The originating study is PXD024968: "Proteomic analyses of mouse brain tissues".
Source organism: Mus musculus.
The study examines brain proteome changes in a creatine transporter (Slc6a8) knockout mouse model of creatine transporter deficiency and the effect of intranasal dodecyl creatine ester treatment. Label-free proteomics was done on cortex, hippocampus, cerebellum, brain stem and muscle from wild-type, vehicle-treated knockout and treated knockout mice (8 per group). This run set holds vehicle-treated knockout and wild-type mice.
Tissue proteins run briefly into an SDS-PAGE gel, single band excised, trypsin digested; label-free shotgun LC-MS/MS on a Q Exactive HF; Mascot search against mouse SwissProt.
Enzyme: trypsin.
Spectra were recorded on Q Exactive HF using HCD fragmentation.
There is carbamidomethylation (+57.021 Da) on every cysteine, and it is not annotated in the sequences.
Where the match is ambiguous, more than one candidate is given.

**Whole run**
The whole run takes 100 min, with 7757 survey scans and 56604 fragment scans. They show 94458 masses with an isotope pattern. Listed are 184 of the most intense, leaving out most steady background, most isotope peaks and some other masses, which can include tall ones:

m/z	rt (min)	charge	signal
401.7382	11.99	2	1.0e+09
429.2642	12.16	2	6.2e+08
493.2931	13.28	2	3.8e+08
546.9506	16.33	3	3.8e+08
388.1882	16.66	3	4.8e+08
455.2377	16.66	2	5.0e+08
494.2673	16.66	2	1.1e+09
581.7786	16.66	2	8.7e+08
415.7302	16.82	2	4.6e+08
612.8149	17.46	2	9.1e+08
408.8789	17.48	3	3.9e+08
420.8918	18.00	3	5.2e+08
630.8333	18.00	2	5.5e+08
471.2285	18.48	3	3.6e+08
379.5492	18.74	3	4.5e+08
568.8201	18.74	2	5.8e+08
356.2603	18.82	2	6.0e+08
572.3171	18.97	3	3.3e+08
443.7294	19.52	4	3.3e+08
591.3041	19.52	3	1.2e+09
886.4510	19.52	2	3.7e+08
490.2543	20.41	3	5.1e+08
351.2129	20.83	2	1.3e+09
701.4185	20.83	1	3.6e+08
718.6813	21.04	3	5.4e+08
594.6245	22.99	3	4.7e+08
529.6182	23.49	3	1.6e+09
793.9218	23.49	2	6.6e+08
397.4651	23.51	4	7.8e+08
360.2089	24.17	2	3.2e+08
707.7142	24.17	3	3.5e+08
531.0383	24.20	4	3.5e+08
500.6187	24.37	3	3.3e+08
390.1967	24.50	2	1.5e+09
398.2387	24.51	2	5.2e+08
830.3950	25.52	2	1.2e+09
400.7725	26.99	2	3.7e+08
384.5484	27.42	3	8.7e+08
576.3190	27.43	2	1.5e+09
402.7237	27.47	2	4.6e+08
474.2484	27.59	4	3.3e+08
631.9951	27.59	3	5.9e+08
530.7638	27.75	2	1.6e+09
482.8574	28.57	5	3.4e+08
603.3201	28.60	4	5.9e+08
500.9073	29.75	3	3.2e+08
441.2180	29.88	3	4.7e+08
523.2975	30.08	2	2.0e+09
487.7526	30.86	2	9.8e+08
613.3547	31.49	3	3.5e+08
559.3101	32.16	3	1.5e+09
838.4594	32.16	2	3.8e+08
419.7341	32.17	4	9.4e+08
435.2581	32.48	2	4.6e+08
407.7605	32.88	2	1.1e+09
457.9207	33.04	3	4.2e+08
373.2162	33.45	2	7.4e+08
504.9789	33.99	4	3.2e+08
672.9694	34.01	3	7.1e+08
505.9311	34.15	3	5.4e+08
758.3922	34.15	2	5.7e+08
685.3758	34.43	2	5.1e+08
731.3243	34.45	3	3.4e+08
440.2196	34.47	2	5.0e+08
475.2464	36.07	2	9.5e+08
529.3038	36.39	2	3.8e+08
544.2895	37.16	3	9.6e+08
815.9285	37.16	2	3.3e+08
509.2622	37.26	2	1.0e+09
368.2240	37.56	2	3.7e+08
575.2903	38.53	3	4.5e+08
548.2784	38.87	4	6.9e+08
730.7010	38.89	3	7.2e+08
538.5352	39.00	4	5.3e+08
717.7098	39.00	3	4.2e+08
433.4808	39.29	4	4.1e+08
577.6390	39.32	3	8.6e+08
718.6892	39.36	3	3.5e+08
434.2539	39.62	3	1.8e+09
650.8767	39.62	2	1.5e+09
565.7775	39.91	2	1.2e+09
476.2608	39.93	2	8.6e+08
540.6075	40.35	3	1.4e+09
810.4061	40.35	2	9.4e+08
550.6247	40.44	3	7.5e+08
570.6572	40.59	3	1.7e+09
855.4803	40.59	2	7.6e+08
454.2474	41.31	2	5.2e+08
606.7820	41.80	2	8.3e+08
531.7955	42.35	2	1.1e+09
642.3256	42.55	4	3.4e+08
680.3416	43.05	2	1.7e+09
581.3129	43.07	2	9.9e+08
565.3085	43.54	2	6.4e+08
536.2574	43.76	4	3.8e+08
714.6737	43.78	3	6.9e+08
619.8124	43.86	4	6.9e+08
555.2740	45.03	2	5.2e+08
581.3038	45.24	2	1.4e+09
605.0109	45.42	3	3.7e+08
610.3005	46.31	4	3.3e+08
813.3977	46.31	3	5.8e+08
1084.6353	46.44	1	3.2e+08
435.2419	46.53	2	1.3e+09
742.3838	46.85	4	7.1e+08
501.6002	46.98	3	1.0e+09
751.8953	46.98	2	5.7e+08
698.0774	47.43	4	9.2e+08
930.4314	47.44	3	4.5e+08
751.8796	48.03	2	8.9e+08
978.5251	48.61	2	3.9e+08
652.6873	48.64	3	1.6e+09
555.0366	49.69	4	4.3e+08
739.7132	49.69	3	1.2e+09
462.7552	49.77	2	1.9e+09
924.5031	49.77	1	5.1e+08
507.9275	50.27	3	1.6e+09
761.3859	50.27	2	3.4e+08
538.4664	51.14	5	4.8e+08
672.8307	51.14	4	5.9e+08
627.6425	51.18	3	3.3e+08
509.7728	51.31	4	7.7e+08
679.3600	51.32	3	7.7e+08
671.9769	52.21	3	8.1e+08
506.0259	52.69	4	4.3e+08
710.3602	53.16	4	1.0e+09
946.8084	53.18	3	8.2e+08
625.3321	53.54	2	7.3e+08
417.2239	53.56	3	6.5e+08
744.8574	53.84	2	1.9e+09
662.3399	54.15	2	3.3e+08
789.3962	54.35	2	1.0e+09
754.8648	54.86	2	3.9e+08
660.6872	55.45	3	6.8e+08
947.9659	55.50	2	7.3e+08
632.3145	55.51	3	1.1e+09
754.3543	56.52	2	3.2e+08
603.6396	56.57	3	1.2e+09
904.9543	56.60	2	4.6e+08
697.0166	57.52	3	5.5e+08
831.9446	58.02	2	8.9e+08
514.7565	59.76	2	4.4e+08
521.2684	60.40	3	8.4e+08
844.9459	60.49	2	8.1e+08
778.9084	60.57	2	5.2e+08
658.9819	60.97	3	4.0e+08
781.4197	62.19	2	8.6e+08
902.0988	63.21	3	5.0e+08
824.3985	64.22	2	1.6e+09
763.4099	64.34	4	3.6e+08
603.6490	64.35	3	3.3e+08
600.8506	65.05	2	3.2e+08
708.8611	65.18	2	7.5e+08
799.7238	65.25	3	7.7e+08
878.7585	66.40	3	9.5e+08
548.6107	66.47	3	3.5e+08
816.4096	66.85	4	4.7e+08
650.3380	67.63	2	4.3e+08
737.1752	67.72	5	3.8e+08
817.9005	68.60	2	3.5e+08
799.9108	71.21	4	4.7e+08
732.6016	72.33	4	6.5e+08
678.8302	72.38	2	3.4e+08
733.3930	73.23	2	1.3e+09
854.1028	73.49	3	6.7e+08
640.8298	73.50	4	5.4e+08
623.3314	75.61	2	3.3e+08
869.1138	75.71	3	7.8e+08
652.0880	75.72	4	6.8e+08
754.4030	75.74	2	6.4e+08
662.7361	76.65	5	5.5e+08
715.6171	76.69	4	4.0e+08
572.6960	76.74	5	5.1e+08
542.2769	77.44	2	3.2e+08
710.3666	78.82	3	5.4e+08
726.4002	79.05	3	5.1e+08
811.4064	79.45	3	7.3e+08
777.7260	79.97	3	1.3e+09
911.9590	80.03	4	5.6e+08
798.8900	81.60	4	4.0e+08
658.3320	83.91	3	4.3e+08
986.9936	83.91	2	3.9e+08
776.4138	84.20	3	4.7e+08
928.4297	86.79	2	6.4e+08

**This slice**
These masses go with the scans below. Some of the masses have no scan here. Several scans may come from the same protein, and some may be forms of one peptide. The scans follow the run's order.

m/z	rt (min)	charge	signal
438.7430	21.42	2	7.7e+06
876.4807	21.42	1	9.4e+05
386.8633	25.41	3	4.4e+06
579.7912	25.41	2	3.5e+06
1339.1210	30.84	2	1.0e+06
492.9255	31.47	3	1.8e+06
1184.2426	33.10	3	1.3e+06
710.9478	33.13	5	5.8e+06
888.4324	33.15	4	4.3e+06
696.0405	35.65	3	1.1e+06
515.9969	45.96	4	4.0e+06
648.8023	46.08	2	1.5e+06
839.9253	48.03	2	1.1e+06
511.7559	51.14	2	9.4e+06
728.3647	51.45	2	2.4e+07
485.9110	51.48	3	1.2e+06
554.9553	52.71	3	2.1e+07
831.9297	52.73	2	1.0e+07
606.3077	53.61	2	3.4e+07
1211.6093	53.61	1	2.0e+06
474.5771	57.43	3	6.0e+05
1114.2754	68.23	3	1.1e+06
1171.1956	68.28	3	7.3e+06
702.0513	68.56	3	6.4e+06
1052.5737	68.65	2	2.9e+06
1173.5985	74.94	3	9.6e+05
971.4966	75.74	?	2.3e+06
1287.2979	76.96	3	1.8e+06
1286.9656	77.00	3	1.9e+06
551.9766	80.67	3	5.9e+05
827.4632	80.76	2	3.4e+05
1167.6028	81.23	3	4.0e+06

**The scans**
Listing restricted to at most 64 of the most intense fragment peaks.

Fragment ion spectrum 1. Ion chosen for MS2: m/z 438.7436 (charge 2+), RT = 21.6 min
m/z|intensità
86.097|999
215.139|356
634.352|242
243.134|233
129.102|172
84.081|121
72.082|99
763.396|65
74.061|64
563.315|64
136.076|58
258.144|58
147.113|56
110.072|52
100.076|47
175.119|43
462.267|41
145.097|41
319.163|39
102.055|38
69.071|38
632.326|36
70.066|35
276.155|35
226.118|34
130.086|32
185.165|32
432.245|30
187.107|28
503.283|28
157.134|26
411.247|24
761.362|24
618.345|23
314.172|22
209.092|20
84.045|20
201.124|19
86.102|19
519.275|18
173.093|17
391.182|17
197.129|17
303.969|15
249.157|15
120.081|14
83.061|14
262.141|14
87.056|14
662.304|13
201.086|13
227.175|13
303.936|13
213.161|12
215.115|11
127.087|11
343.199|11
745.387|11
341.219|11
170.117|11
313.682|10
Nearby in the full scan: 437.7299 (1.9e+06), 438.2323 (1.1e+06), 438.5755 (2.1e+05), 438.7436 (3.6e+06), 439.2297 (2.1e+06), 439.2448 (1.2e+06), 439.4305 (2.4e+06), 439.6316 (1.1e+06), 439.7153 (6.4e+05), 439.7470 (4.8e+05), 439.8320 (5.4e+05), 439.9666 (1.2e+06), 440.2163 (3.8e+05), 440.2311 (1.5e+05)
What each peak is: 175.119 -> y1, 462.267 -> y4, 563.315 -> y5, 634.352 -> y6, 763.396 -> y7, 243.134 -> b2, 314.172 -> b3, 745.387 -> y7-H2O, 215.139 -> a2, 145.097 -> AT-CO internal, 173.093 -> AT internal, 201.086 -> EA internal, 201.124 -> SL internal, 74.061 -> T immonium, 84.045 -> E-H2O immonium, 86.097 -> L/I immonium, 102.055 -> E immonium
Ranking:
#1 IEATSSLR, 99%
Probably co-isolated: IEEALGDK/2 at m/z 437.73, with 147.113 -> y1, 262.141 -> y2, 319.163 -> y3, 432.245 -> y4, 503.283 -> y5, 632.326 -> y6

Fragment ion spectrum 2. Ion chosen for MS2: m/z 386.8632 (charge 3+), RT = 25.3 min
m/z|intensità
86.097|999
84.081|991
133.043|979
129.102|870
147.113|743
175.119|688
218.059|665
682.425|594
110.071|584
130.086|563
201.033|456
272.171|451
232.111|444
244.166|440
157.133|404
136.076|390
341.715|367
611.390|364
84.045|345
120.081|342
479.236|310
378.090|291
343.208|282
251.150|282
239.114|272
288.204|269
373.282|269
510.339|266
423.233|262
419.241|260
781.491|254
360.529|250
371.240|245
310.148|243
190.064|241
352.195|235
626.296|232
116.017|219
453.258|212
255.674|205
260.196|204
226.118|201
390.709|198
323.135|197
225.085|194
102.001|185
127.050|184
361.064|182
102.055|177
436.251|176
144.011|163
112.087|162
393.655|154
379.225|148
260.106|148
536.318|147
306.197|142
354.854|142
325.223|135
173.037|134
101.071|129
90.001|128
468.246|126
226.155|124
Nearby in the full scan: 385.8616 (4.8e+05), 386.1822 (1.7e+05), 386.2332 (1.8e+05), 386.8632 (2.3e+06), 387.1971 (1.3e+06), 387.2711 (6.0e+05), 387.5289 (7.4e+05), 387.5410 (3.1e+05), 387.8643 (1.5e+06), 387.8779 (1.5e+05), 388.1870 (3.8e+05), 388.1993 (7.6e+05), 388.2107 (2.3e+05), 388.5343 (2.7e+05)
What each peak is: 147.113 -> y1, 260.196 -> y2, 373.282 -> y3, 510.339 -> y4, 255.674 -> y4(2+), 611.390 -> y5, 306.197 -> y5(2+), 682.425 -> y6, 341.715 -> y6(2+), 781.491 -> y7, 218.059 -> b2, 378.090 -> b3, 393.655 -> b7(2+), 129.102 -> y1-H2O, 130.086 -> y1-NH3, 133.043 -> a1, 190.064 -> a2, 310.148 -> ATH internal, 352.195 -> THL internal, 423.233 -> ATHL internal, 84.081 -> K-NH3 immonium, 86.097 -> L/I immonium, 110.071 -> H immonium
Ranking:
#1 CGCVATHLLK, 99%

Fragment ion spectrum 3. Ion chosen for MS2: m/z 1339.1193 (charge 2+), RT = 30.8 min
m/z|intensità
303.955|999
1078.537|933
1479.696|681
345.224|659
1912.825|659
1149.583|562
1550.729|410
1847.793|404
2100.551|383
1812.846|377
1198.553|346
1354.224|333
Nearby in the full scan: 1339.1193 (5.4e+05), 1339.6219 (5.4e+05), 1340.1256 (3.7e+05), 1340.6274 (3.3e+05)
What each peak is: 345.224 -> y3, 1078.537 -> y12, 1149.583 -> y13, 1479.696 -> y16, 1550.729 -> y17, 1198.553 -> b11
Ranking:
#1 LKDSGTYTCTASNEAGSSSSSAAVAVR, 60%

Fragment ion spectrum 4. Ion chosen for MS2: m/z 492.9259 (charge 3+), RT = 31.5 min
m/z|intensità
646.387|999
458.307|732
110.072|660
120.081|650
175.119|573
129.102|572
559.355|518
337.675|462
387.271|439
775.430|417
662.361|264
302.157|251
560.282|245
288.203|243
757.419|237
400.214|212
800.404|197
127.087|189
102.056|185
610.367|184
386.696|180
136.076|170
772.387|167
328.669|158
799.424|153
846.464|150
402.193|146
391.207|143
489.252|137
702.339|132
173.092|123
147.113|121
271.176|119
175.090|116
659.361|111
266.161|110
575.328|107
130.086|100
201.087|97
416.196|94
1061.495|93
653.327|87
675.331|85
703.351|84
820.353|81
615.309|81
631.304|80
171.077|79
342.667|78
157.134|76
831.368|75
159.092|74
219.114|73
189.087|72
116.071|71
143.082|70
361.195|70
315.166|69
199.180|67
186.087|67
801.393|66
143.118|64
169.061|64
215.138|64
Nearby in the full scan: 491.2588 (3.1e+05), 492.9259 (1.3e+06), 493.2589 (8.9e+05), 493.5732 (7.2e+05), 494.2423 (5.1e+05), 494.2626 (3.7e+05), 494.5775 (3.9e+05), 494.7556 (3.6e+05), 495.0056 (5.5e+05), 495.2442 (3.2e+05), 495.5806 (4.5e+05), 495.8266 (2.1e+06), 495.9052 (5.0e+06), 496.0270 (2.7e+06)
What each peak is: 175.119 -> y1, 288.203 -> y2, 387.271 -> y3, 458.307 -> y4, 559.355 -> y5, 646.387 -> y6, 775.430 -> y7, 846.464 -> y8, 266.161 -> b2, 631.304 -> b5, 702.339 -> b6, 416.196 -> b7(2+), 271.176 -> y2-NH3, 757.419 -> y7-H2O, 342.667 -> b6-H2O(2+), 171.077 -> ST-H2O internal, 173.092 -> TA internal, 189.087 -> ST internal, 201.087 -> AE internal, 219.114 -> FA internal, 102.056 -> E immonium, 110.072 -> H immonium, 120.081 -> F immonium
Ranking:
#1 HKMSFAESTAVLR, 98%

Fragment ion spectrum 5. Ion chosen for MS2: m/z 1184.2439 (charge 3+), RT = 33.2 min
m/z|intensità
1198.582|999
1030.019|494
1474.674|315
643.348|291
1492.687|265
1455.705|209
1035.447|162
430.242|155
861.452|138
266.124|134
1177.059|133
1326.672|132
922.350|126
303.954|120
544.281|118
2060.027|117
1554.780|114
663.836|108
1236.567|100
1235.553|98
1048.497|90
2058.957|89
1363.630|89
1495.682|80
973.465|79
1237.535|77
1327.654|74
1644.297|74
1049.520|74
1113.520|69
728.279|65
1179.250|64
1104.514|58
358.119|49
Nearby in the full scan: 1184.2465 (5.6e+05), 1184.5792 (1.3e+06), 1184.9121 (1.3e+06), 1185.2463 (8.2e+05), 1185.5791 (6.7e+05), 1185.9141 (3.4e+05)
What each peak is: 430.242 -> y4, 544.281 -> y5, 643.348 -> y6, 973.465 -> y9, 1198.582 -> y11, 1326.672 -> y12, 663.836 -> y12(2+), 1455.705 -> y13, 1554.780 -> y14, 1030.019 -> y18(2+), 266.124 -> b3, 728.279 -> b7, 922.350 -> b9, 1035.447 -> b10, 1235.553 -> b12, 1363.630 -> b13, 1492.687 -> b14, 1048.497 -> b19(2+), 1177.059 -> b21(2+), 1474.674 -> b14-H2O, 1104.514 -> b20-NH3(2+), 1495.682 -> b27-NH3(2+), 1236.567 -> b12+i
Ranking:
#1 AGHSQCSGHLTVKEPPYFVEKPQSQDVNPGTR, 90%

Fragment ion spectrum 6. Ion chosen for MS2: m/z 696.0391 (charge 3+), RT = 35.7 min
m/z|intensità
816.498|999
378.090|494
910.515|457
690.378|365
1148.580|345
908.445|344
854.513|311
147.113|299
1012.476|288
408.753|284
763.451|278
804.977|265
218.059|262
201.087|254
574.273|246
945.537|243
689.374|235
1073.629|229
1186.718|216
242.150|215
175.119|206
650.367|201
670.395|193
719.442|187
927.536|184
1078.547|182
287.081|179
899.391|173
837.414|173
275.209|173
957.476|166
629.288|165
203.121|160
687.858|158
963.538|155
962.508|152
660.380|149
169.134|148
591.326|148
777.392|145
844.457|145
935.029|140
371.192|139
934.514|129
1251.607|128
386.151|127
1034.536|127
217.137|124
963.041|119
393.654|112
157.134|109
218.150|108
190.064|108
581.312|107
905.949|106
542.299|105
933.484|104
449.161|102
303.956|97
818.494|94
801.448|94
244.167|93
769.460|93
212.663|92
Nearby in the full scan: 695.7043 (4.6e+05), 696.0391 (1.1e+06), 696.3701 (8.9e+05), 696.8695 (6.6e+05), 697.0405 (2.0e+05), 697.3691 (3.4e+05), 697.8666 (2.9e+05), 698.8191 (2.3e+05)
What each peak is: 147.113 -> y1, 275.209 -> y2, 719.442 -> y6, 816.498 -> y7, 408.753 -> y7(2+), 945.537 -> y8, 1073.629 -> y9, 1186.718 -> y10, 769.460 -> y13(2+), 804.977 -> y14(2+), 854.513 -> y15(2+), 934.514 -> y16(2+), 963.041 -> y17(2+), 218.059 -> b2, 378.090 -> b3, 393.654 -> b7(2+), 899.391 -> b8, 1012.476 -> b9, 905.949 -> b16(2+), 927.536 -> y8-H2O, 1251.607 -> b11-H2O, 190.064 -> a2, 542.299 -> PPTFV internal, 670.395 -> PPTFVK internal, 963.538 -> y17(2+)+i
Ranking:
#1 CGCVATHLLKEPPTFVKK with an M+1 precursor, 99%

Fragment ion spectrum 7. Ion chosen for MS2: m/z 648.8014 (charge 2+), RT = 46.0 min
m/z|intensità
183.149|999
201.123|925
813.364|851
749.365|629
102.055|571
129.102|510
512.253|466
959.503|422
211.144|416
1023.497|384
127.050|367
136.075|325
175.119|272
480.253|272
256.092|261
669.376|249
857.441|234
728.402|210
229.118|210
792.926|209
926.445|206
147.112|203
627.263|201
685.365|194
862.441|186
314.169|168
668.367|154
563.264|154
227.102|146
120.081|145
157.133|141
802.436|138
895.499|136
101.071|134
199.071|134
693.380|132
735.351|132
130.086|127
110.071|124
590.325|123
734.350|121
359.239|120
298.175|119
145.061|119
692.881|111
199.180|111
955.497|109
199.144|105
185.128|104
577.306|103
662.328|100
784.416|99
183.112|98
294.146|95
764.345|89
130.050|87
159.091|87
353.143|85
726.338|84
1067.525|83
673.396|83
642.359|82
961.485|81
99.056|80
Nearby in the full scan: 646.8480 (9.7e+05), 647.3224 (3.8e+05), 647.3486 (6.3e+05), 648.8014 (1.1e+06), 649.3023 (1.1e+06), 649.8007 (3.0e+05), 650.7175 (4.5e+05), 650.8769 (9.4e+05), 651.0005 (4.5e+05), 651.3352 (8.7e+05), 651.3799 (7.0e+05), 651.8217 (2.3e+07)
What each peak is: 147.112 -> y1, 294.146 -> y2, 627.263 -> y4, 726.338 -> y5, 813.364 -> y6, 926.445 -> y7, 1023.497 -> y8, 512.253 -> y8(2+), 145.061 -> b2, 129.102 -> y1-H2O, 130.086 -> y1-NH3, 563.264 -> y4-CH4SO, 662.328 -> y5-CH4SO, 749.365 -> y6-CH4SO, 959.503 -> y8-CH4SO, 480.253 -> y8-CH4SO(2+), 127.050 -> b2-H2O, 256.092 -> b3-H2O, 353.143 -> b4-H2O, 298.175 -> PIS internal, 102.055 -> E immonium, 159.091 -> W immonium
Ranking:
#1 GSEPISVM[Oxidation]WM[Oxidation]K, 99%

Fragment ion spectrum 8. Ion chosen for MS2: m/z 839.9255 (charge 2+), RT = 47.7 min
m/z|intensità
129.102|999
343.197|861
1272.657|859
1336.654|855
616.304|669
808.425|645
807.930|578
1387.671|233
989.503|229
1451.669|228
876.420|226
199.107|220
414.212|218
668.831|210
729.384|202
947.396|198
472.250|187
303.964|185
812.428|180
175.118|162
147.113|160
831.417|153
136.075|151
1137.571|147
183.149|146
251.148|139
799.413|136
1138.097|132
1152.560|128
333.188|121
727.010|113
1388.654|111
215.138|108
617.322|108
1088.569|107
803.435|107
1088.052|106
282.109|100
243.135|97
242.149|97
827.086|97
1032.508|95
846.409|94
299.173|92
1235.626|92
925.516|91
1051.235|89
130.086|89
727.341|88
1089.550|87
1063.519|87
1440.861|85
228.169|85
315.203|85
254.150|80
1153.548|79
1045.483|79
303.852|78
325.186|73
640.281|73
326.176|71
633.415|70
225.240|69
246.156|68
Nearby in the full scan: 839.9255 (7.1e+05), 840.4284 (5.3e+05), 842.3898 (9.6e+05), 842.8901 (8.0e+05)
What each peak is: 175.118 -> y1, 246.156 -> y2, 333.188 -> y3, 616.304 -> y6, 729.384 -> y7, 876.420 -> y8, 989.503 -> y9, 1152.560 -> y10, 1336.654 -> y12, 668.831 -> y12(2+), 1451.669 -> y13, 228.169 -> b2, 343.197 -> b3, 803.435 -> b7, 812.428 -> y8-CH4SO, 1088.569 -> y10-CH4SO, 1272.657 -> y12-CH4SO, 325.186 -> b3-H2O, 326.176 -> b3-NH3, 315.203 -> a3, 807.930 -> parent-CH4SO(2+), 831.417 -> parent-NH3(2+), 136.075 -> Y immonium, 808.425 -> parent-CH4SO(2+)+i
Ranking:
#1 KVDPSYLM[Oxidation]LPGESAR, 99%

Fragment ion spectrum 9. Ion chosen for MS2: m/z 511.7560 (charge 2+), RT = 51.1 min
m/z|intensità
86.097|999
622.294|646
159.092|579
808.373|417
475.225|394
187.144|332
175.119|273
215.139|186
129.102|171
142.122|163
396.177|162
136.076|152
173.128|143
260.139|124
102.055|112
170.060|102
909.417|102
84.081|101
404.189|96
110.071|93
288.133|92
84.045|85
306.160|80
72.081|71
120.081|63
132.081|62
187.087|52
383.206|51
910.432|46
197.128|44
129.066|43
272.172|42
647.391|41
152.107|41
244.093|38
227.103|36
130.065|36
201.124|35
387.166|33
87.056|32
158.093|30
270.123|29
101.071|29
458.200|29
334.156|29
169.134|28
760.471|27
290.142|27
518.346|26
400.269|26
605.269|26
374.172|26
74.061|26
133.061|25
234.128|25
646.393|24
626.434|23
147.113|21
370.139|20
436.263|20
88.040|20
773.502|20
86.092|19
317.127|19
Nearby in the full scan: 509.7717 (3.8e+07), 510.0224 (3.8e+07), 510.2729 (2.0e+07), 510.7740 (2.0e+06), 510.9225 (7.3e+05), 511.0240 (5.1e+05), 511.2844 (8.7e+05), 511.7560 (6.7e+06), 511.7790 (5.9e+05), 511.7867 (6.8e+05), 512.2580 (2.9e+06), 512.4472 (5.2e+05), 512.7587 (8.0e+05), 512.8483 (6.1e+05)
What each peak is: 175.119 -> y1, 290.142 -> y2, 404.189 -> y3, 475.225 -> y4, 622.294 -> y5, 808.373 -> y6, 909.417 -> y7, 215.139 -> b2, 158.093 -> y1-NH3, 387.166 -> y3-NH3, 458.200 -> y4-NH3, 605.269 -> y5-NH3, 396.177 -> y6-NH3(2+), 197.128 -> b2-H2O, 383.206 -> b3-H2O, 187.144 -> a2, 260.139 -> TW-CO internal, 270.123 -> TW-H2O internal, 288.133 -> TW internal, 306.160 -> WF-CO internal, 334.156 -> WF internal, 74.061 -> T immonium, 86.097 -> L/I immonium, 87.056 -> N immonium, 88.040 -> D immonium, 120.081 -> F immonium, 159.092 -> W immonium
Ranking:
#1 ITWFANDR, 99%

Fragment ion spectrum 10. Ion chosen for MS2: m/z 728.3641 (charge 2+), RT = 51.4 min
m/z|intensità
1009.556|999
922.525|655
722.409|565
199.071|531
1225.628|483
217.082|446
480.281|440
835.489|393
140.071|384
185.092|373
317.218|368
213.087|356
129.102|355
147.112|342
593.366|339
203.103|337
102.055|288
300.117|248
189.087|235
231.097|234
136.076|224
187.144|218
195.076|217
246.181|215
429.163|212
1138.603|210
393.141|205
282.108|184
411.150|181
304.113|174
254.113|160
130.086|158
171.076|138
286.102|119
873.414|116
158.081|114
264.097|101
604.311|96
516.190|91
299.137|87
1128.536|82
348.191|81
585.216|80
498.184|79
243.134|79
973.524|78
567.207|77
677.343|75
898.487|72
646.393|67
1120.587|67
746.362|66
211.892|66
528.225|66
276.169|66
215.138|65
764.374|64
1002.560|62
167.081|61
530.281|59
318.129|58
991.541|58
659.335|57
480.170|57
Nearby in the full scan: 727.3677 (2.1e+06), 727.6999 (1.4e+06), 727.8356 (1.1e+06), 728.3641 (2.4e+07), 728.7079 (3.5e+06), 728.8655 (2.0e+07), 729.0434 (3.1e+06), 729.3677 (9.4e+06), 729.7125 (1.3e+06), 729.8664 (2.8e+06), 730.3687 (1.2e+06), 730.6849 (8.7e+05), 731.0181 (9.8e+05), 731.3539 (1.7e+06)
What each peak is: 147.112 -> y1, 246.181 -> y2, 317.218 -> y3, 480.281 -> y4, 593.366 -> y5, 722.409 -> y6, 835.489 -> y7, 922.525 -> y8, 1009.556 -> y9, 1138.603 -> y10, 1225.628 -> y11, 231.097 -> b2, 318.129 -> b3, 129.102 -> y1-H2O, 130.086 -> y1-NH3, 991.541 -> y9-H2O, 1120.587 -> y10-H2O, 604.311 -> y11-H2O(2+), 213.087 -> b2-H2O, 300.117 -> b3-H2O, 429.163 -> b4-H2O, 516.190 -> b5-H2O, 102.055 -> a1, 203.103 -> a2, 171.076 -> TS-H2O internal, 189.087 -> TS internal, 199.071 -> SE-H2O internal, 215.138 -> LE-CO internal, 217.082 -> SE internal, 243.134 -> LE internal, 286.102 -> SES-H2O internal, 304.113 -> SES internal, 348.191 -> LYA internal, 136.076 -> Y immonium
Ranking:
#1 ETSESSLELYAVK, 99%

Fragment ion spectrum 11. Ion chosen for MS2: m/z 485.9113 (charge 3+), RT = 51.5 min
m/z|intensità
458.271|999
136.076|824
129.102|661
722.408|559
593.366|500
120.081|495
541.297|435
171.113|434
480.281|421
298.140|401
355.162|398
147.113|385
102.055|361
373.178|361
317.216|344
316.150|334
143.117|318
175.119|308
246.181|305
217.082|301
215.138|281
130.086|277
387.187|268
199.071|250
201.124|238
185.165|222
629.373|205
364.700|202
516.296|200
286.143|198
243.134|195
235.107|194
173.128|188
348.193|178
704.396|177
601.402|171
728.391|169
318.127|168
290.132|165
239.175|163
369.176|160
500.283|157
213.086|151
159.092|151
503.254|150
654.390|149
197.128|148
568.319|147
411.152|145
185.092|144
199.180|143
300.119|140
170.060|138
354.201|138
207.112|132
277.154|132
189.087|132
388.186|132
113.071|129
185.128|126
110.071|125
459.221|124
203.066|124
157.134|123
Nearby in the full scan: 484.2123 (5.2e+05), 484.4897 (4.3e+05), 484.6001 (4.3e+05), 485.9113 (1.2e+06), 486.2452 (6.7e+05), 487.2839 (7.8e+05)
Same neutral mass as scan 10, in a different charge state and at about the same time. Shared peaks include that scan's b3, y1, y2, y3, y4, y5 and y6.
What each peak is: 147.113 -> y1, 246.181 -> y2, 317.216 -> y3, 480.281 -> y4, 593.366 -> y5, 722.408 -> y6, 318.127 -> b3, 129.102 -> y1-H2O, 130.086 -> y1-NH3, 704.396 -> y6-H2O, 213.086 -> b2-H2O, 300.119 -> b3-H2O, 102.055 -> a1, 290.132 -> a3, 348.193 -> LYA internal, 136.076 -> Y immonium
Ranking:
#1 ETSESSLELYAVK, 99%

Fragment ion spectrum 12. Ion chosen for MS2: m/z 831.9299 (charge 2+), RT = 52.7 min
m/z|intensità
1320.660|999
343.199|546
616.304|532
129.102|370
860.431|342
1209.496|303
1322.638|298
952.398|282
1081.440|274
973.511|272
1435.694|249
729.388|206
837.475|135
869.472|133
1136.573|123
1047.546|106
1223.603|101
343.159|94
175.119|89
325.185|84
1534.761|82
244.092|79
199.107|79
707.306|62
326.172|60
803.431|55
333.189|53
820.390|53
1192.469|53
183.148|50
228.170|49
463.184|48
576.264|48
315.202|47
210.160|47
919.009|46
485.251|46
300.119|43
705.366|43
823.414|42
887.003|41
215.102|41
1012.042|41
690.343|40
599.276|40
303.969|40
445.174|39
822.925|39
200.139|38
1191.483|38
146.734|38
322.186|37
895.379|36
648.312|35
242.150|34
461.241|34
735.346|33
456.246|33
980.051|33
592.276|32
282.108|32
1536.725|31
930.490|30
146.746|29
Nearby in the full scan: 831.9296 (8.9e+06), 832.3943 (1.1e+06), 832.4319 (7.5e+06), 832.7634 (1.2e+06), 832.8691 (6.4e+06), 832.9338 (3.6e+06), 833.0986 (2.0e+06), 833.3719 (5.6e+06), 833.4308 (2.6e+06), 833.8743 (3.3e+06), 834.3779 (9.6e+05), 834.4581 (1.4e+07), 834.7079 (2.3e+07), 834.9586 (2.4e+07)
Compared with scan 8, this peptide measures about 15.99 Da lighter. Recurring here: scan 8's b2, b3, b7, y1, y3, y6 and y7. Shifted by that mass: scan 8's y8 to 860.431, y9 to 973.511, y10 to 1136.573, y12 to 1320.660, y13 to 1435.694.
What each peak is: 175.119 -> y1, 333.189 -> y3, 616.304 -> y6, 729.388 -> y7, 860.431 -> y8, 973.511 -> y9, 1136.573 -> y10, 1223.603 -> y11, 1320.660 -> y12, 1435.694 -> y13, 1534.761 -> y14, 228.170 -> b2, 343.199 -> b3, 690.343 -> b6, 803.431 -> b7, 1047.546 -> b9, 599.276 -> y6-NH3, 210.160 -> b2-H2O, 325.185 -> b3-H2O, 326.172 -> b3-NH3, 315.202 -> a3, 822.925 -> parent-H2O(2+), 823.414 -> parent-NH3(2+), 215.102 -> VD internal, 282.108 -> DPS-H2O internal, 300.119 -> DPS internal, 461.241 -> PSYL internal, 463.184 -> DPSY internal, 592.276 -> PSYLM internal, 705.366 -> PSYLML internal
Ranking:
#1 KVDPSYLMLPGESAR, 99%

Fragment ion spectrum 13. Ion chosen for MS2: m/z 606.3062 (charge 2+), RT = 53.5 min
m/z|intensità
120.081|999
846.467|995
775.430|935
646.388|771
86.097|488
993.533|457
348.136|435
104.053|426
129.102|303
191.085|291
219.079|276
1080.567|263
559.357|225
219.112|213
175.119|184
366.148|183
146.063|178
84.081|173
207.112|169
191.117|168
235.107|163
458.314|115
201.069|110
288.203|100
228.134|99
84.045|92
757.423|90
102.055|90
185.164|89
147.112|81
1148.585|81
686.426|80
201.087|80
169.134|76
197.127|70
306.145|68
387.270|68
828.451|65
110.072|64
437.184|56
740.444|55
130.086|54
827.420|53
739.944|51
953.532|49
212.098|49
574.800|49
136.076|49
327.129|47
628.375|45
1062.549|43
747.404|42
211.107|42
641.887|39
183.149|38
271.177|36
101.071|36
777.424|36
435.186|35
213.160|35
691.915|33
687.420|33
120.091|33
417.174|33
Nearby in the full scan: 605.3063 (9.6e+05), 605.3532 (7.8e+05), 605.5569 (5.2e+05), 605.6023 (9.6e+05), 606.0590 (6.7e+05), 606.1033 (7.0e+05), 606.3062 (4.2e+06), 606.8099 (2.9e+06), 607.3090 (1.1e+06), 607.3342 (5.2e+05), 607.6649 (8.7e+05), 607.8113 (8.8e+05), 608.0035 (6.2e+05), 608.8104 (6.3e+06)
Against scan 4, the neutral mass is about 265.16 Da lighter. The peaks in common include that scan's y1, y2, y3, y5, y6, y7 and y8. Shifted by that mass: scan 4's b5 to 366.148 (b3 here), b6 to 437.184 (b4 here).
What each peak is: 175.119 -> y1, 288.203 -> y2, 387.270 -> y3, 559.357 -> y5, 646.388 -> y6, 775.430 -> y7, 846.467 -> y8, 993.533 -> y9, 1080.567 -> y10, 219.079 -> b2, 366.148 -> b3, 437.184 -> b4, 271.177 -> y2-NH3, 628.375 -> y6-H2O, 757.423 -> y7-H2O, 828.451 -> y8-H2O, 1062.549 -> y10-H2O, 201.069 -> b2-H2O, 348.136 -> b3-H2O, 191.085 -> a2, 185.164 -> VL-CO internal, 191.117 -> FA-CO internal, 201.087 -> AE internal, 207.112 -> SF-CO internal, 213.160 -> VL internal, 219.112 -> FA internal, 235.107 -> SF internal, 306.145 -> SFA internal, 435.186 -> SFAE internal, 84.045 -> E-H2O immonium, 86.097 -> L/I immonium, 102.055 -> E immonium, 104.053 -> M immonium, 120.081 -> F immonium
Ranking:
#1 MSFAESTAVLR, 99%

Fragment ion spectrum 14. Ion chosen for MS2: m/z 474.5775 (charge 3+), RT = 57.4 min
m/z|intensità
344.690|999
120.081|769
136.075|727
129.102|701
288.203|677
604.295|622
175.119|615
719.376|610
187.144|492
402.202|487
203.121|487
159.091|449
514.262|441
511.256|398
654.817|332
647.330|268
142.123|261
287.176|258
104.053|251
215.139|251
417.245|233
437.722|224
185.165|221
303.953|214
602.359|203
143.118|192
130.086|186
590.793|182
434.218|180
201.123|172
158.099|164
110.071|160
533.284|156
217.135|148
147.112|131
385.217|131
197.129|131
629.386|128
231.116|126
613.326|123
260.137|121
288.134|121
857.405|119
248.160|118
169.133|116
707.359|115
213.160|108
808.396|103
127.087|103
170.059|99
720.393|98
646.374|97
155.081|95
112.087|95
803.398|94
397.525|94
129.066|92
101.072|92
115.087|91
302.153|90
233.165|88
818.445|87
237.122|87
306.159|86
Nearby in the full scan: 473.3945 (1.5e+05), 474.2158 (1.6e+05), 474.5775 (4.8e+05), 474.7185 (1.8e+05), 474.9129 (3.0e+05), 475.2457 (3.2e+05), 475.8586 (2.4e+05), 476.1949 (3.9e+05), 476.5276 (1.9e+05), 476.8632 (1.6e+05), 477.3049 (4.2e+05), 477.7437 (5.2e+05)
Compared with scan 9, the neutral mass is about 399.21 Da heavier. The peaks in common include scan 9's b2 and y1. Moved by the same mass: scan 9's y3 to 803.398 (y6 here).
What each peak is: 175.119 -> y1, 288.203 -> y2, 417.245 -> y3, 287.176 -> y4(2+), 344.690 -> y5(2+), 803.398 -> y6, 402.202 -> y6(2+), 437.722 -> y7(2+), 511.256 -> y8(2+), 604.295 -> y9(2+), 654.817 -> y10(2+), 215.139 -> b2, 857.405 -> y7-NH3, 197.129 -> b2-H2O, 187.144 -> a2, 260.137 -> TW-CO internal, 288.134 -> TW internal, 514.262 -> DREL internal, 112.087 -> R-NH3 immonium, 120.081 -> F immonium, 159.091 -> W immonium
Ranking:
#1 ITWFAN[Deamidated]DRELR, 99%

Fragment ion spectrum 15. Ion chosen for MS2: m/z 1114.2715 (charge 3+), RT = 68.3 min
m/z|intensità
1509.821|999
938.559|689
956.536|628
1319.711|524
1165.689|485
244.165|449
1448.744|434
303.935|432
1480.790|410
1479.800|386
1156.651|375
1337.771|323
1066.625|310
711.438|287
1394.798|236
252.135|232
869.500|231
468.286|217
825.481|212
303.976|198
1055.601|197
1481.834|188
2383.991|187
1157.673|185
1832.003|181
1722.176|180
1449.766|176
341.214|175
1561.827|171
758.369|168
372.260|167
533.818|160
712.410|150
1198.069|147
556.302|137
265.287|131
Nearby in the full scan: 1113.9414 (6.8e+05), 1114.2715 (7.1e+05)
What each peak is: 244.165 -> y2, 372.260 -> y3, 711.438 -> y6, 869.500 -> y8, 956.536 -> y9, 1055.601 -> y10, 1156.651 -> y11, 1319.711 -> y12, 1448.744 -> y13, 1561.827 -> y14, 825.481 -> b7, 938.559 -> b8, 1066.625 -> b9, 533.818 -> b9(2+), 1165.689 -> b10, 1337.771 -> b12, 1394.798 -> b13, 1509.821 -> b14, 1481.834 -> a14, 341.214 -> IQV internal
Ranking:
#1 IIERAELIQVTAGDPATLEYTVSGTPELKPK with an M+1 precursor, 99%

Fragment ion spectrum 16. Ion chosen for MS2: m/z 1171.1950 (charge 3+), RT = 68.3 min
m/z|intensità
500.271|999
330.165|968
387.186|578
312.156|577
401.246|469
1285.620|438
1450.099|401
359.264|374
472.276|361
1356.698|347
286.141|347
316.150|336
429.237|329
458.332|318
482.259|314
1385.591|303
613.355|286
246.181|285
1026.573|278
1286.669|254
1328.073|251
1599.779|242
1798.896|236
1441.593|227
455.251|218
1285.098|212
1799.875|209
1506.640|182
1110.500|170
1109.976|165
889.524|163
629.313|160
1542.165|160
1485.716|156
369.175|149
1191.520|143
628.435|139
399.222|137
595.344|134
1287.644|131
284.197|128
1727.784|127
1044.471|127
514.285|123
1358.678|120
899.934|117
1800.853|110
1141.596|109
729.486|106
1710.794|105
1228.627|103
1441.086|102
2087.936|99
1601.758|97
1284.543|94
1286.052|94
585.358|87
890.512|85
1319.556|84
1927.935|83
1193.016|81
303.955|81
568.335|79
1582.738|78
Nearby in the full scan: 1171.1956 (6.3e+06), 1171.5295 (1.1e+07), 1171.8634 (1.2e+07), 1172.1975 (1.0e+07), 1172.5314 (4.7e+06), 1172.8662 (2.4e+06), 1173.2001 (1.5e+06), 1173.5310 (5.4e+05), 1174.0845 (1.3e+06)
What each peak is: 246.181 -> y2, 359.264 -> y3, 458.332 -> y4, 628.435 -> y6, 729.486 -> y7, 889.524 -> y8, 1026.573 -> y9, 1141.596 -> y10, 1228.627 -> y11, 1356.698 -> y13, 1485.716 -> y14, 1599.779 -> y15, 1798.896 -> y17, 899.934 -> y17(2+), 1927.935 -> y18, 2087.936 -> y19, 1044.471 -> y19(2+), 1109.976 -> y20(2+), 1191.520 -> y21(2+), 1284.543 -> y23(2+), 1328.073 -> y24(2+), 1385.591 -> y25(2+), 1450.099 -> y26(2+), 1506.640 -> y27(2+), 1542.165 -> y28(2+), 330.165 -> b3, 429.237 -> b4, 500.271 -> b5, 613.355 -> b6, 1582.738 -> y15-NH3, 1710.794 -> y16-NH3, 1319.556 -> y24-NH3(2+), 1441.086 -> y26-H2O(2+), 1441.593 -> y26-NH3(2+), 312.156 -> b3-H2O, 482.259 -> b5-H2O, 595.344 -> b6-H2O, 472.276 -> a5, 585.358 -> a6, 284.197 -> VAI internal, 286.141 -> DVA internal, 316.150 -> TDV internal, 387.186 -> TDVA internal, 399.222 -> DVAI internal
Ranking:
#1 LTDVAIEDSGEYMCEAQNEAGSDHCTGIVIVK, 99%

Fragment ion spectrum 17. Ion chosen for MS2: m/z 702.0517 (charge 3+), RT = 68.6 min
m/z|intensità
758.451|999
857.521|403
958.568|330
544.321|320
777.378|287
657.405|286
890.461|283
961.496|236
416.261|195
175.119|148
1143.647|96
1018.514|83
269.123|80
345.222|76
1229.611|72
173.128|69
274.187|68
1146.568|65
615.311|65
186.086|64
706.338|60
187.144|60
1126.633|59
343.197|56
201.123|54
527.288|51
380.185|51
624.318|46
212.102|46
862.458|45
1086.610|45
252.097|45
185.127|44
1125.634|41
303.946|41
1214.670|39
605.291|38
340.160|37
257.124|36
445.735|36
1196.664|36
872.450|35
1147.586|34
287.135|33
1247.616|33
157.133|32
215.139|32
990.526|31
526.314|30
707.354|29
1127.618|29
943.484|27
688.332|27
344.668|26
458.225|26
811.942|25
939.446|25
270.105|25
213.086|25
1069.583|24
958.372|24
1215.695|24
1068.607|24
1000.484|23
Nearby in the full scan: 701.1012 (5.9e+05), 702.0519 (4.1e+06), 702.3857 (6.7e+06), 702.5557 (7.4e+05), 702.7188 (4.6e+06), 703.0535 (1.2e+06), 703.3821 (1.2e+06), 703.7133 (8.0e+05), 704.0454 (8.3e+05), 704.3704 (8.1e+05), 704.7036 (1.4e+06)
What each peak is: 175.119 -> y1, 274.187 -> y2, 345.222 -> y3, 416.261 -> y4, 544.321 -> y5, 657.405 -> y6, 758.451 -> y7, 857.521 -> y8, 958.568 -> y9, 1143.647 -> y11, 1214.670 -> y12, 343.197 -> b3, 458.225 -> b4, 605.291 -> b5, 706.338 -> b6, 777.378 -> b7, 890.461 -> b8, 445.735 -> b8(2+), 961.496 -> b9, 1018.514 -> b10, 1146.568 -> b11, 1247.616 -> b12, 624.318 -> b12(2+), 527.288 -> y5-NH3, 1068.607 -> y10-H2O, 1125.634 -> y11-H2O, 1126.633 -> y11-NH3, 1196.664 -> y12-H2O, 688.332 -> b6-H2O, 344.668 -> b6-H2O(2+), 380.185 -> b7-H2O(2+), 872.450 -> b8-H2O, 943.484 -> b9-H2O, 1229.611 -> b12-H2O, 615.311 -> b12-H2O(2+), 990.526 -> a10, 157.133 -> AL-CO internal, 173.128 -> TV-CO internal, 185.127 -> AL internal, 186.086 -> GQ internal, 187.144 -> TL-CO internal, 201.123 -> TV internal, 215.139 -> TL internal, 257.124 -> AGQ internal, 269.123 -> GQT-H2O internal, 287.135 -> GQT internal
Ranking:
#1 KVDDFTALAGQTVTLQAAVR, 99%

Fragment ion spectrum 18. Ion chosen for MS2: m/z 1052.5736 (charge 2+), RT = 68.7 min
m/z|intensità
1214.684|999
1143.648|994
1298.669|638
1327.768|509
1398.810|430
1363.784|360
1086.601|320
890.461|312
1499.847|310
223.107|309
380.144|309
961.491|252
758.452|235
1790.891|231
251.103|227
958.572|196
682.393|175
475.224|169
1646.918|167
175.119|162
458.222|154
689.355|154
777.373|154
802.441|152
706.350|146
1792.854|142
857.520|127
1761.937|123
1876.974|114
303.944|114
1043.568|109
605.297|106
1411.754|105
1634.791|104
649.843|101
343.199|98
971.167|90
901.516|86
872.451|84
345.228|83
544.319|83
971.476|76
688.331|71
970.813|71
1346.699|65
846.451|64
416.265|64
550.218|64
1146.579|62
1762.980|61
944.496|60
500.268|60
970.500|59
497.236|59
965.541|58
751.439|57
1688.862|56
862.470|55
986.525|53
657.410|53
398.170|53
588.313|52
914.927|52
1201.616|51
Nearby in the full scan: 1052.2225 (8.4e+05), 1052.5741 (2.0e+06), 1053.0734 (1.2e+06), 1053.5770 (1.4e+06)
The same neutral mass as scan 17, at another charge and at about the same time. Shared peaks include that scan's y4, y5, y6, y7, y8, y9, y11 and y12.
What each peak is: 175.119 -> y1, 345.228 -> y3, 416.265 -> y4, 544.319 -> y5, 657.410 -> y6, 758.452 -> y7, 857.520 -> y8, 958.572 -> y9, 1143.648 -> y11, 1214.684 -> y12, 1327.768 -> y13, 1398.810 -> y14, 1499.847 -> y15, 1646.918 -> y16, 1761.937 -> y17, 1876.974 -> y18, 343.199 -> b3, 458.222 -> b4, 605.297 -> b5, 706.350 -> b6, 777.373 -> b7, 890.461 -> b8, 961.491 -> b9, 1146.579 -> b11, 1346.699 -> b13, 1688.862 -> b16, 688.331 -> b6-H2O, 872.451 -> b8-H2O, 862.470 -> a8, 1043.568 -> parent-H2O(2+)
Ranking:
#1 KVDDFTALAGQTVTLQAAVR, 99%

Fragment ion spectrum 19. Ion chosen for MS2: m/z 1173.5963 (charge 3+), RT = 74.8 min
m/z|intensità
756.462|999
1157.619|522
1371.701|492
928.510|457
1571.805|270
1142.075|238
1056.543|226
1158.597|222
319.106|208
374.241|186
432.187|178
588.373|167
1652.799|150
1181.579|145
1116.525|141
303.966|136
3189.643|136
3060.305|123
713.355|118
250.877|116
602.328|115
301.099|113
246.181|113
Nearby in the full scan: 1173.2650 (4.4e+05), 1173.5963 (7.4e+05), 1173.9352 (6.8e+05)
What each peak is: 246.181 -> y2, 374.241 -> y3, 588.373 -> y5, 756.462 -> y7, 928.510 -> y9, 1157.619 -> y11, 1371.701 -> y13, 1571.805 -> y15, 319.106 -> b3, 432.187 -> b4, 301.099 -> b3-H2O, 713.355 -> b7-H2O
Ranking:
#1 CSALLSVKEPATIM[Oxidation]EEAVSIDVTQGDPATLQVK with an M+2 precursor, 80%
#2 CSALLSVKEP[Oxidation]ATIMEEAVSIDVTQGDPATLQVK with an M+2 precursor, 5%
Positional isomers that this scan does not fully resolve.

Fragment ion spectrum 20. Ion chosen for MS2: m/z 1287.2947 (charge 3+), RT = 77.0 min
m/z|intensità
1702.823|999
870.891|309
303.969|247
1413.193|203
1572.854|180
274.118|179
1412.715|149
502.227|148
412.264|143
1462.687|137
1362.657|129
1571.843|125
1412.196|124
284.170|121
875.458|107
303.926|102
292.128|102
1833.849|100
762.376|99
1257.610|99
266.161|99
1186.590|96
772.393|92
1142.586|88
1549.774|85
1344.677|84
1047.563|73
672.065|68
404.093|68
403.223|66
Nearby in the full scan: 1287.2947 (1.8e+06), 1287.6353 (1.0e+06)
What each peak is: 284.170 -> y2, 412.264 -> y3, 772.393 -> y7, 1142.586 -> y10, 1257.610 -> y11, 1833.849 -> y15, 1186.590 -> y20(2+), 1362.657 -> y24(2+), 1412.196 -> y25(2+), 292.128 -> b3, 762.376 -> b7, 266.161 -> y2-H2O, 274.118 -> b3-H2O, 502.227 -> b5-H2O
Ranking:
#1 GSFIDLECIVAGSHPISIQWFKDDQEISASDKHK with an M+2 precursor, 90%

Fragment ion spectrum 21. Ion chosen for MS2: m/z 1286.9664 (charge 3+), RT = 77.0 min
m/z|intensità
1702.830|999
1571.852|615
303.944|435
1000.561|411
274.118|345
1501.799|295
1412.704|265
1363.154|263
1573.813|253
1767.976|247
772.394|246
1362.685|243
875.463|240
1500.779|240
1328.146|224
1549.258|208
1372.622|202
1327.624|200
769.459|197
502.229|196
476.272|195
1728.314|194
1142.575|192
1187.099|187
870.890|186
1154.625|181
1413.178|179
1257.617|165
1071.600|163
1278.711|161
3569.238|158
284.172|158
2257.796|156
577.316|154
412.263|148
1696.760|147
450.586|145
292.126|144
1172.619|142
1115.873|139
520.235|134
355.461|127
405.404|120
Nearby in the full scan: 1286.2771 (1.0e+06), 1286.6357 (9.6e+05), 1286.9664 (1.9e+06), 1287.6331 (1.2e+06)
What each peak is: 284.172 -> y2, 412.263 -> y3, 772.394 -> y7, 1142.575 -> y10, 1257.617 -> y11, 1372.622 -> y12, 1187.099 -> y20(2+), 1327.624 -> y23(2+), 1363.154 -> y24(2+), 1412.704 -> y25(2+), 1549.258 -> y27(2+), 292.126 -> b3, 520.235 -> b5, 274.118 -> b3-H2O, 502.229 -> b5-H2O
Ranking:
#1 GSFIDLECIVAGSHPISIQ[Deamidated]WFKDDQEISASDKHK, 75%

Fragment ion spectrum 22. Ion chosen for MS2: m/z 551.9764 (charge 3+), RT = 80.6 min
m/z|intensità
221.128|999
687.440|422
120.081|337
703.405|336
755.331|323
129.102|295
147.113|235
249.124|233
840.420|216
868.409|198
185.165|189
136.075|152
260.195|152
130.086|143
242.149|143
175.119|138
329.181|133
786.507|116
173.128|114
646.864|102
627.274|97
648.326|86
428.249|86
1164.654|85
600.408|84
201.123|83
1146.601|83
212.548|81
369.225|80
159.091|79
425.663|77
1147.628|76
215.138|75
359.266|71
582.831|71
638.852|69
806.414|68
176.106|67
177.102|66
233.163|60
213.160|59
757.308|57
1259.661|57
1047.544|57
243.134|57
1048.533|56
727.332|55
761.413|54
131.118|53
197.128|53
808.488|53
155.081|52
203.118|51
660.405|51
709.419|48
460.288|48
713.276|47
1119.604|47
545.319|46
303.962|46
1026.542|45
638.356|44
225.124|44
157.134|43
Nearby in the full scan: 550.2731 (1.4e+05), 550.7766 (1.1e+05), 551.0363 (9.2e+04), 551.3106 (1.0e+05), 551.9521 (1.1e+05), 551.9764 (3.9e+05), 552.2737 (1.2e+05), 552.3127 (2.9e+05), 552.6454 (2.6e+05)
What each peak is: 147.113 -> y1, 260.195 -> y2, 359.266 -> y3, 600.408 -> y5, 687.440 -> y6, 786.507 -> y7, 1164.654 -> y10, 582.831 -> y10(2+), 646.864 -> y11(2+), 703.405 -> y12(2+), 249.124 -> b2, 627.274 -> b5, 755.331 -> b6, 868.409 -> b7, 129.102 -> y1-H2O, 130.086 -> y1-NH3, 1147.628 -> y10-NH3, 638.356 -> y11-NH3(2+), 221.128 -> a2, 840.420 -> a7, 173.128 -> SL-CO internal, 185.165 -> LV-CO internal, 201.123 -> SL internal, 213.160 -> LV internal, 242.149 -> LQ internal, 329.181 -> SLQ internal, 428.249 -> QLVS internal, 120.081 -> F immonium
Ranking:
#1 TFLQDQLVSLQVLK + a sodium ion in place of a proton (+21.982 Da) (site open), 90%

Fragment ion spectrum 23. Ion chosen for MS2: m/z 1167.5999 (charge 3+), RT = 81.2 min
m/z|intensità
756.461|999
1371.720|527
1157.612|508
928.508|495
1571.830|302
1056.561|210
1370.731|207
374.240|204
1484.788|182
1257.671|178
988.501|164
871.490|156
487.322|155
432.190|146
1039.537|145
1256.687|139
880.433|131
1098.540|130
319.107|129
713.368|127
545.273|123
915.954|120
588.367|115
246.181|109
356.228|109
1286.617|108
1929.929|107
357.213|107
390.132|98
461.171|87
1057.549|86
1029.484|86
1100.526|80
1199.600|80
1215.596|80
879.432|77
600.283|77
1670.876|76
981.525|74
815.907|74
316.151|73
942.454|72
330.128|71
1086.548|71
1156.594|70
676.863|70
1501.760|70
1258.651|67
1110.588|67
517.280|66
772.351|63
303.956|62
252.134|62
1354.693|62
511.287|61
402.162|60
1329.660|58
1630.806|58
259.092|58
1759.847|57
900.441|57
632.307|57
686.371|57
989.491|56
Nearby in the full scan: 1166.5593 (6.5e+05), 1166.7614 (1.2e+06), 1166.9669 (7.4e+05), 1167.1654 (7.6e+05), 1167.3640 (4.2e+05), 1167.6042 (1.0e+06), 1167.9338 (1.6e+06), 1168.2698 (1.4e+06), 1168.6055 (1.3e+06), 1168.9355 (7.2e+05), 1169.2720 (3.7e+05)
What each peak is: 246.181 -> y2, 374.240 -> y3, 487.322 -> y4, 588.367 -> y5, 756.461 -> y7, 871.490 -> y8, 928.508 -> y9, 1056.561 -> y10, 1157.612 -> y11, 1256.687 -> y12, 1371.720 -> y13, 686.371 -> y13(2+), 1484.788 -> y14, 1571.830 -> y15, 1670.876 -> y16, 319.107 -> b3, 432.190 -> b4, 545.273 -> b5, 632.307 -> b6, 988.501 -> b9, 1156.594 -> b11, 1257.671 -> b12, 1370.731 -> b13, 1501.760 -> b14, 1630.806 -> b15, 815.907 -> b15(2+), 1759.847 -> b16, 880.433 -> b16(2+), 915.954 -> b17(2+), 1929.929 -> b18, 356.228 -> y3-H2O, 357.213 -> y3-NH3, 1039.537 -> y10-NH3, 1354.693 -> y13-NH3, 1199.600 -> y23-H2O(2+), 713.368 -> b7-H2O, 676.863 -> b13-H2O(2+), 517.280 -> a5, 259.092 -> EE internal, 316.151 -> SID internal, 330.128 -> EEA internal, 390.132 -> MEE internal, 402.162 -> TQGD internal, 461.171 -> MEEA internal, 511.287 -> PATLQ internal
Ranking:
#1 CSALLSVKEPATIMEEAVSIDVTQGDPATLQVK, 99%

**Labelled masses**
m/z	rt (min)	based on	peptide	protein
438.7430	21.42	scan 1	IEATSSLR	Ttn
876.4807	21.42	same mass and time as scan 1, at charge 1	IEATSSLR	Ttn
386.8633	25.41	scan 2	CGCVATHLLK	Ttn
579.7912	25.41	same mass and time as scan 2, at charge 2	CGCVATHLLK	Ttn
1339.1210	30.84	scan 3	LKDSGTYTCTASNEAGSSSSSAAVAVR (uncertain)	Ttn, if the peptide is right
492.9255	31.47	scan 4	HKMSFAESTAVLR	Ttn
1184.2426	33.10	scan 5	AGHSQCSGHLTVKEPPYFVEKPQSQDVNPGTR	Ttn
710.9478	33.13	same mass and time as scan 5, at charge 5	AGHSQCSGHLTVKEPPYFVEKPQSQDVNPGTR	Ttn
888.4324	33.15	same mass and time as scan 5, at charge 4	AGHSQCSGHLTVKEPPYFVEKPQSQDVNPGTR	Ttn
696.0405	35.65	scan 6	CGCVATHLLKEPPTFVKK with an M+1 precursor	Ttn
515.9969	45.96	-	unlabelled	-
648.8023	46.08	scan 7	GSEPISVM[Oxidation]WM[Oxidation]K	Ttn
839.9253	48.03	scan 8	KVDPSYLM[Oxidation]LPGESAR	Ttn
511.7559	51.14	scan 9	ITWFANDR	Ttn
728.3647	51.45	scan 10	ETSESSLELYAVK	Ttn
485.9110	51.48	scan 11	ETSESSLELYAVK	Ttn
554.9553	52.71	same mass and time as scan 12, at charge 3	KVDPSYLMLPGESAR	Ttn
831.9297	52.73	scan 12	KVDPSYLMLPGESAR	Ttn
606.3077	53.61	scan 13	MSFAESTAVLR	Ttn
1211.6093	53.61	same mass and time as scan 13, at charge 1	MSFAESTAVLR	Ttn
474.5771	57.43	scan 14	ITWFAN[Deamidated]DRELR	Ttn
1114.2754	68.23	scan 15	IIERAELIQVTAGDPATLEYTVSGTPELKPK with an M+1 precursor	Ttn
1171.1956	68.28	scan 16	LTDVAIEDSGEYMCEAQNEAGSDHCTGIVIVK	Ttn
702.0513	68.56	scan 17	KVDDFTALAGQTVTLQAAVR	Ttn
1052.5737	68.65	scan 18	KVDDFTALAGQTVTLQAAVR	Ttn
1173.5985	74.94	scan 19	CSALLSVKEPATIM[Oxidation]EEAVSIDVTQGDPATLQVK with an M+2 precursor (site uncertain)	Ttn
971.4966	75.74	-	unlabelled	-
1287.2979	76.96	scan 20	GSFIDLECIVAGSHPISIQWFKDDQEISASDKHK with an M+2 precursor	Ttn
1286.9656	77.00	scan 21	GSFIDLECIVAGSHPISIQ[Deamidated]WFKDDQEISASDKHK (uncertain)	Ttn, if the peptide is right
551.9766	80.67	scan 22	TFLQDQLVSLQVLK and a sodium ion in place of a proton (+21.982 Da), position not fixed by the fragments	Ttn
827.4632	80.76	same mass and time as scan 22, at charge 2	TFLQDQLVSLQVLK + a sodium ion in place of a proton (+21.982 Da) (site open)	Ttn
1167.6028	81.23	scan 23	CSALLSVKEPATIMEEAVSIDVTQGDPATLQVK	Ttn

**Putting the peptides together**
- Scans 1, 2, 4, 5, 6, 7, 8, 9, 10, 11, 12, 13, 14, 15, 16, 17, 18, 19, 20, 22 and 23: 17 peptides of Titin (Ttn, A2ASS6). These scans cover residues 4630-4644, 4800-4847, 4907-4937, 5145-5157, 5219-5229, 5234-5278, 5329-5342, 5380-5387, 5457-5489, 5577-5610 and 5641-5672 of its 35213 residues. Scans 3 and 21 may belong here too.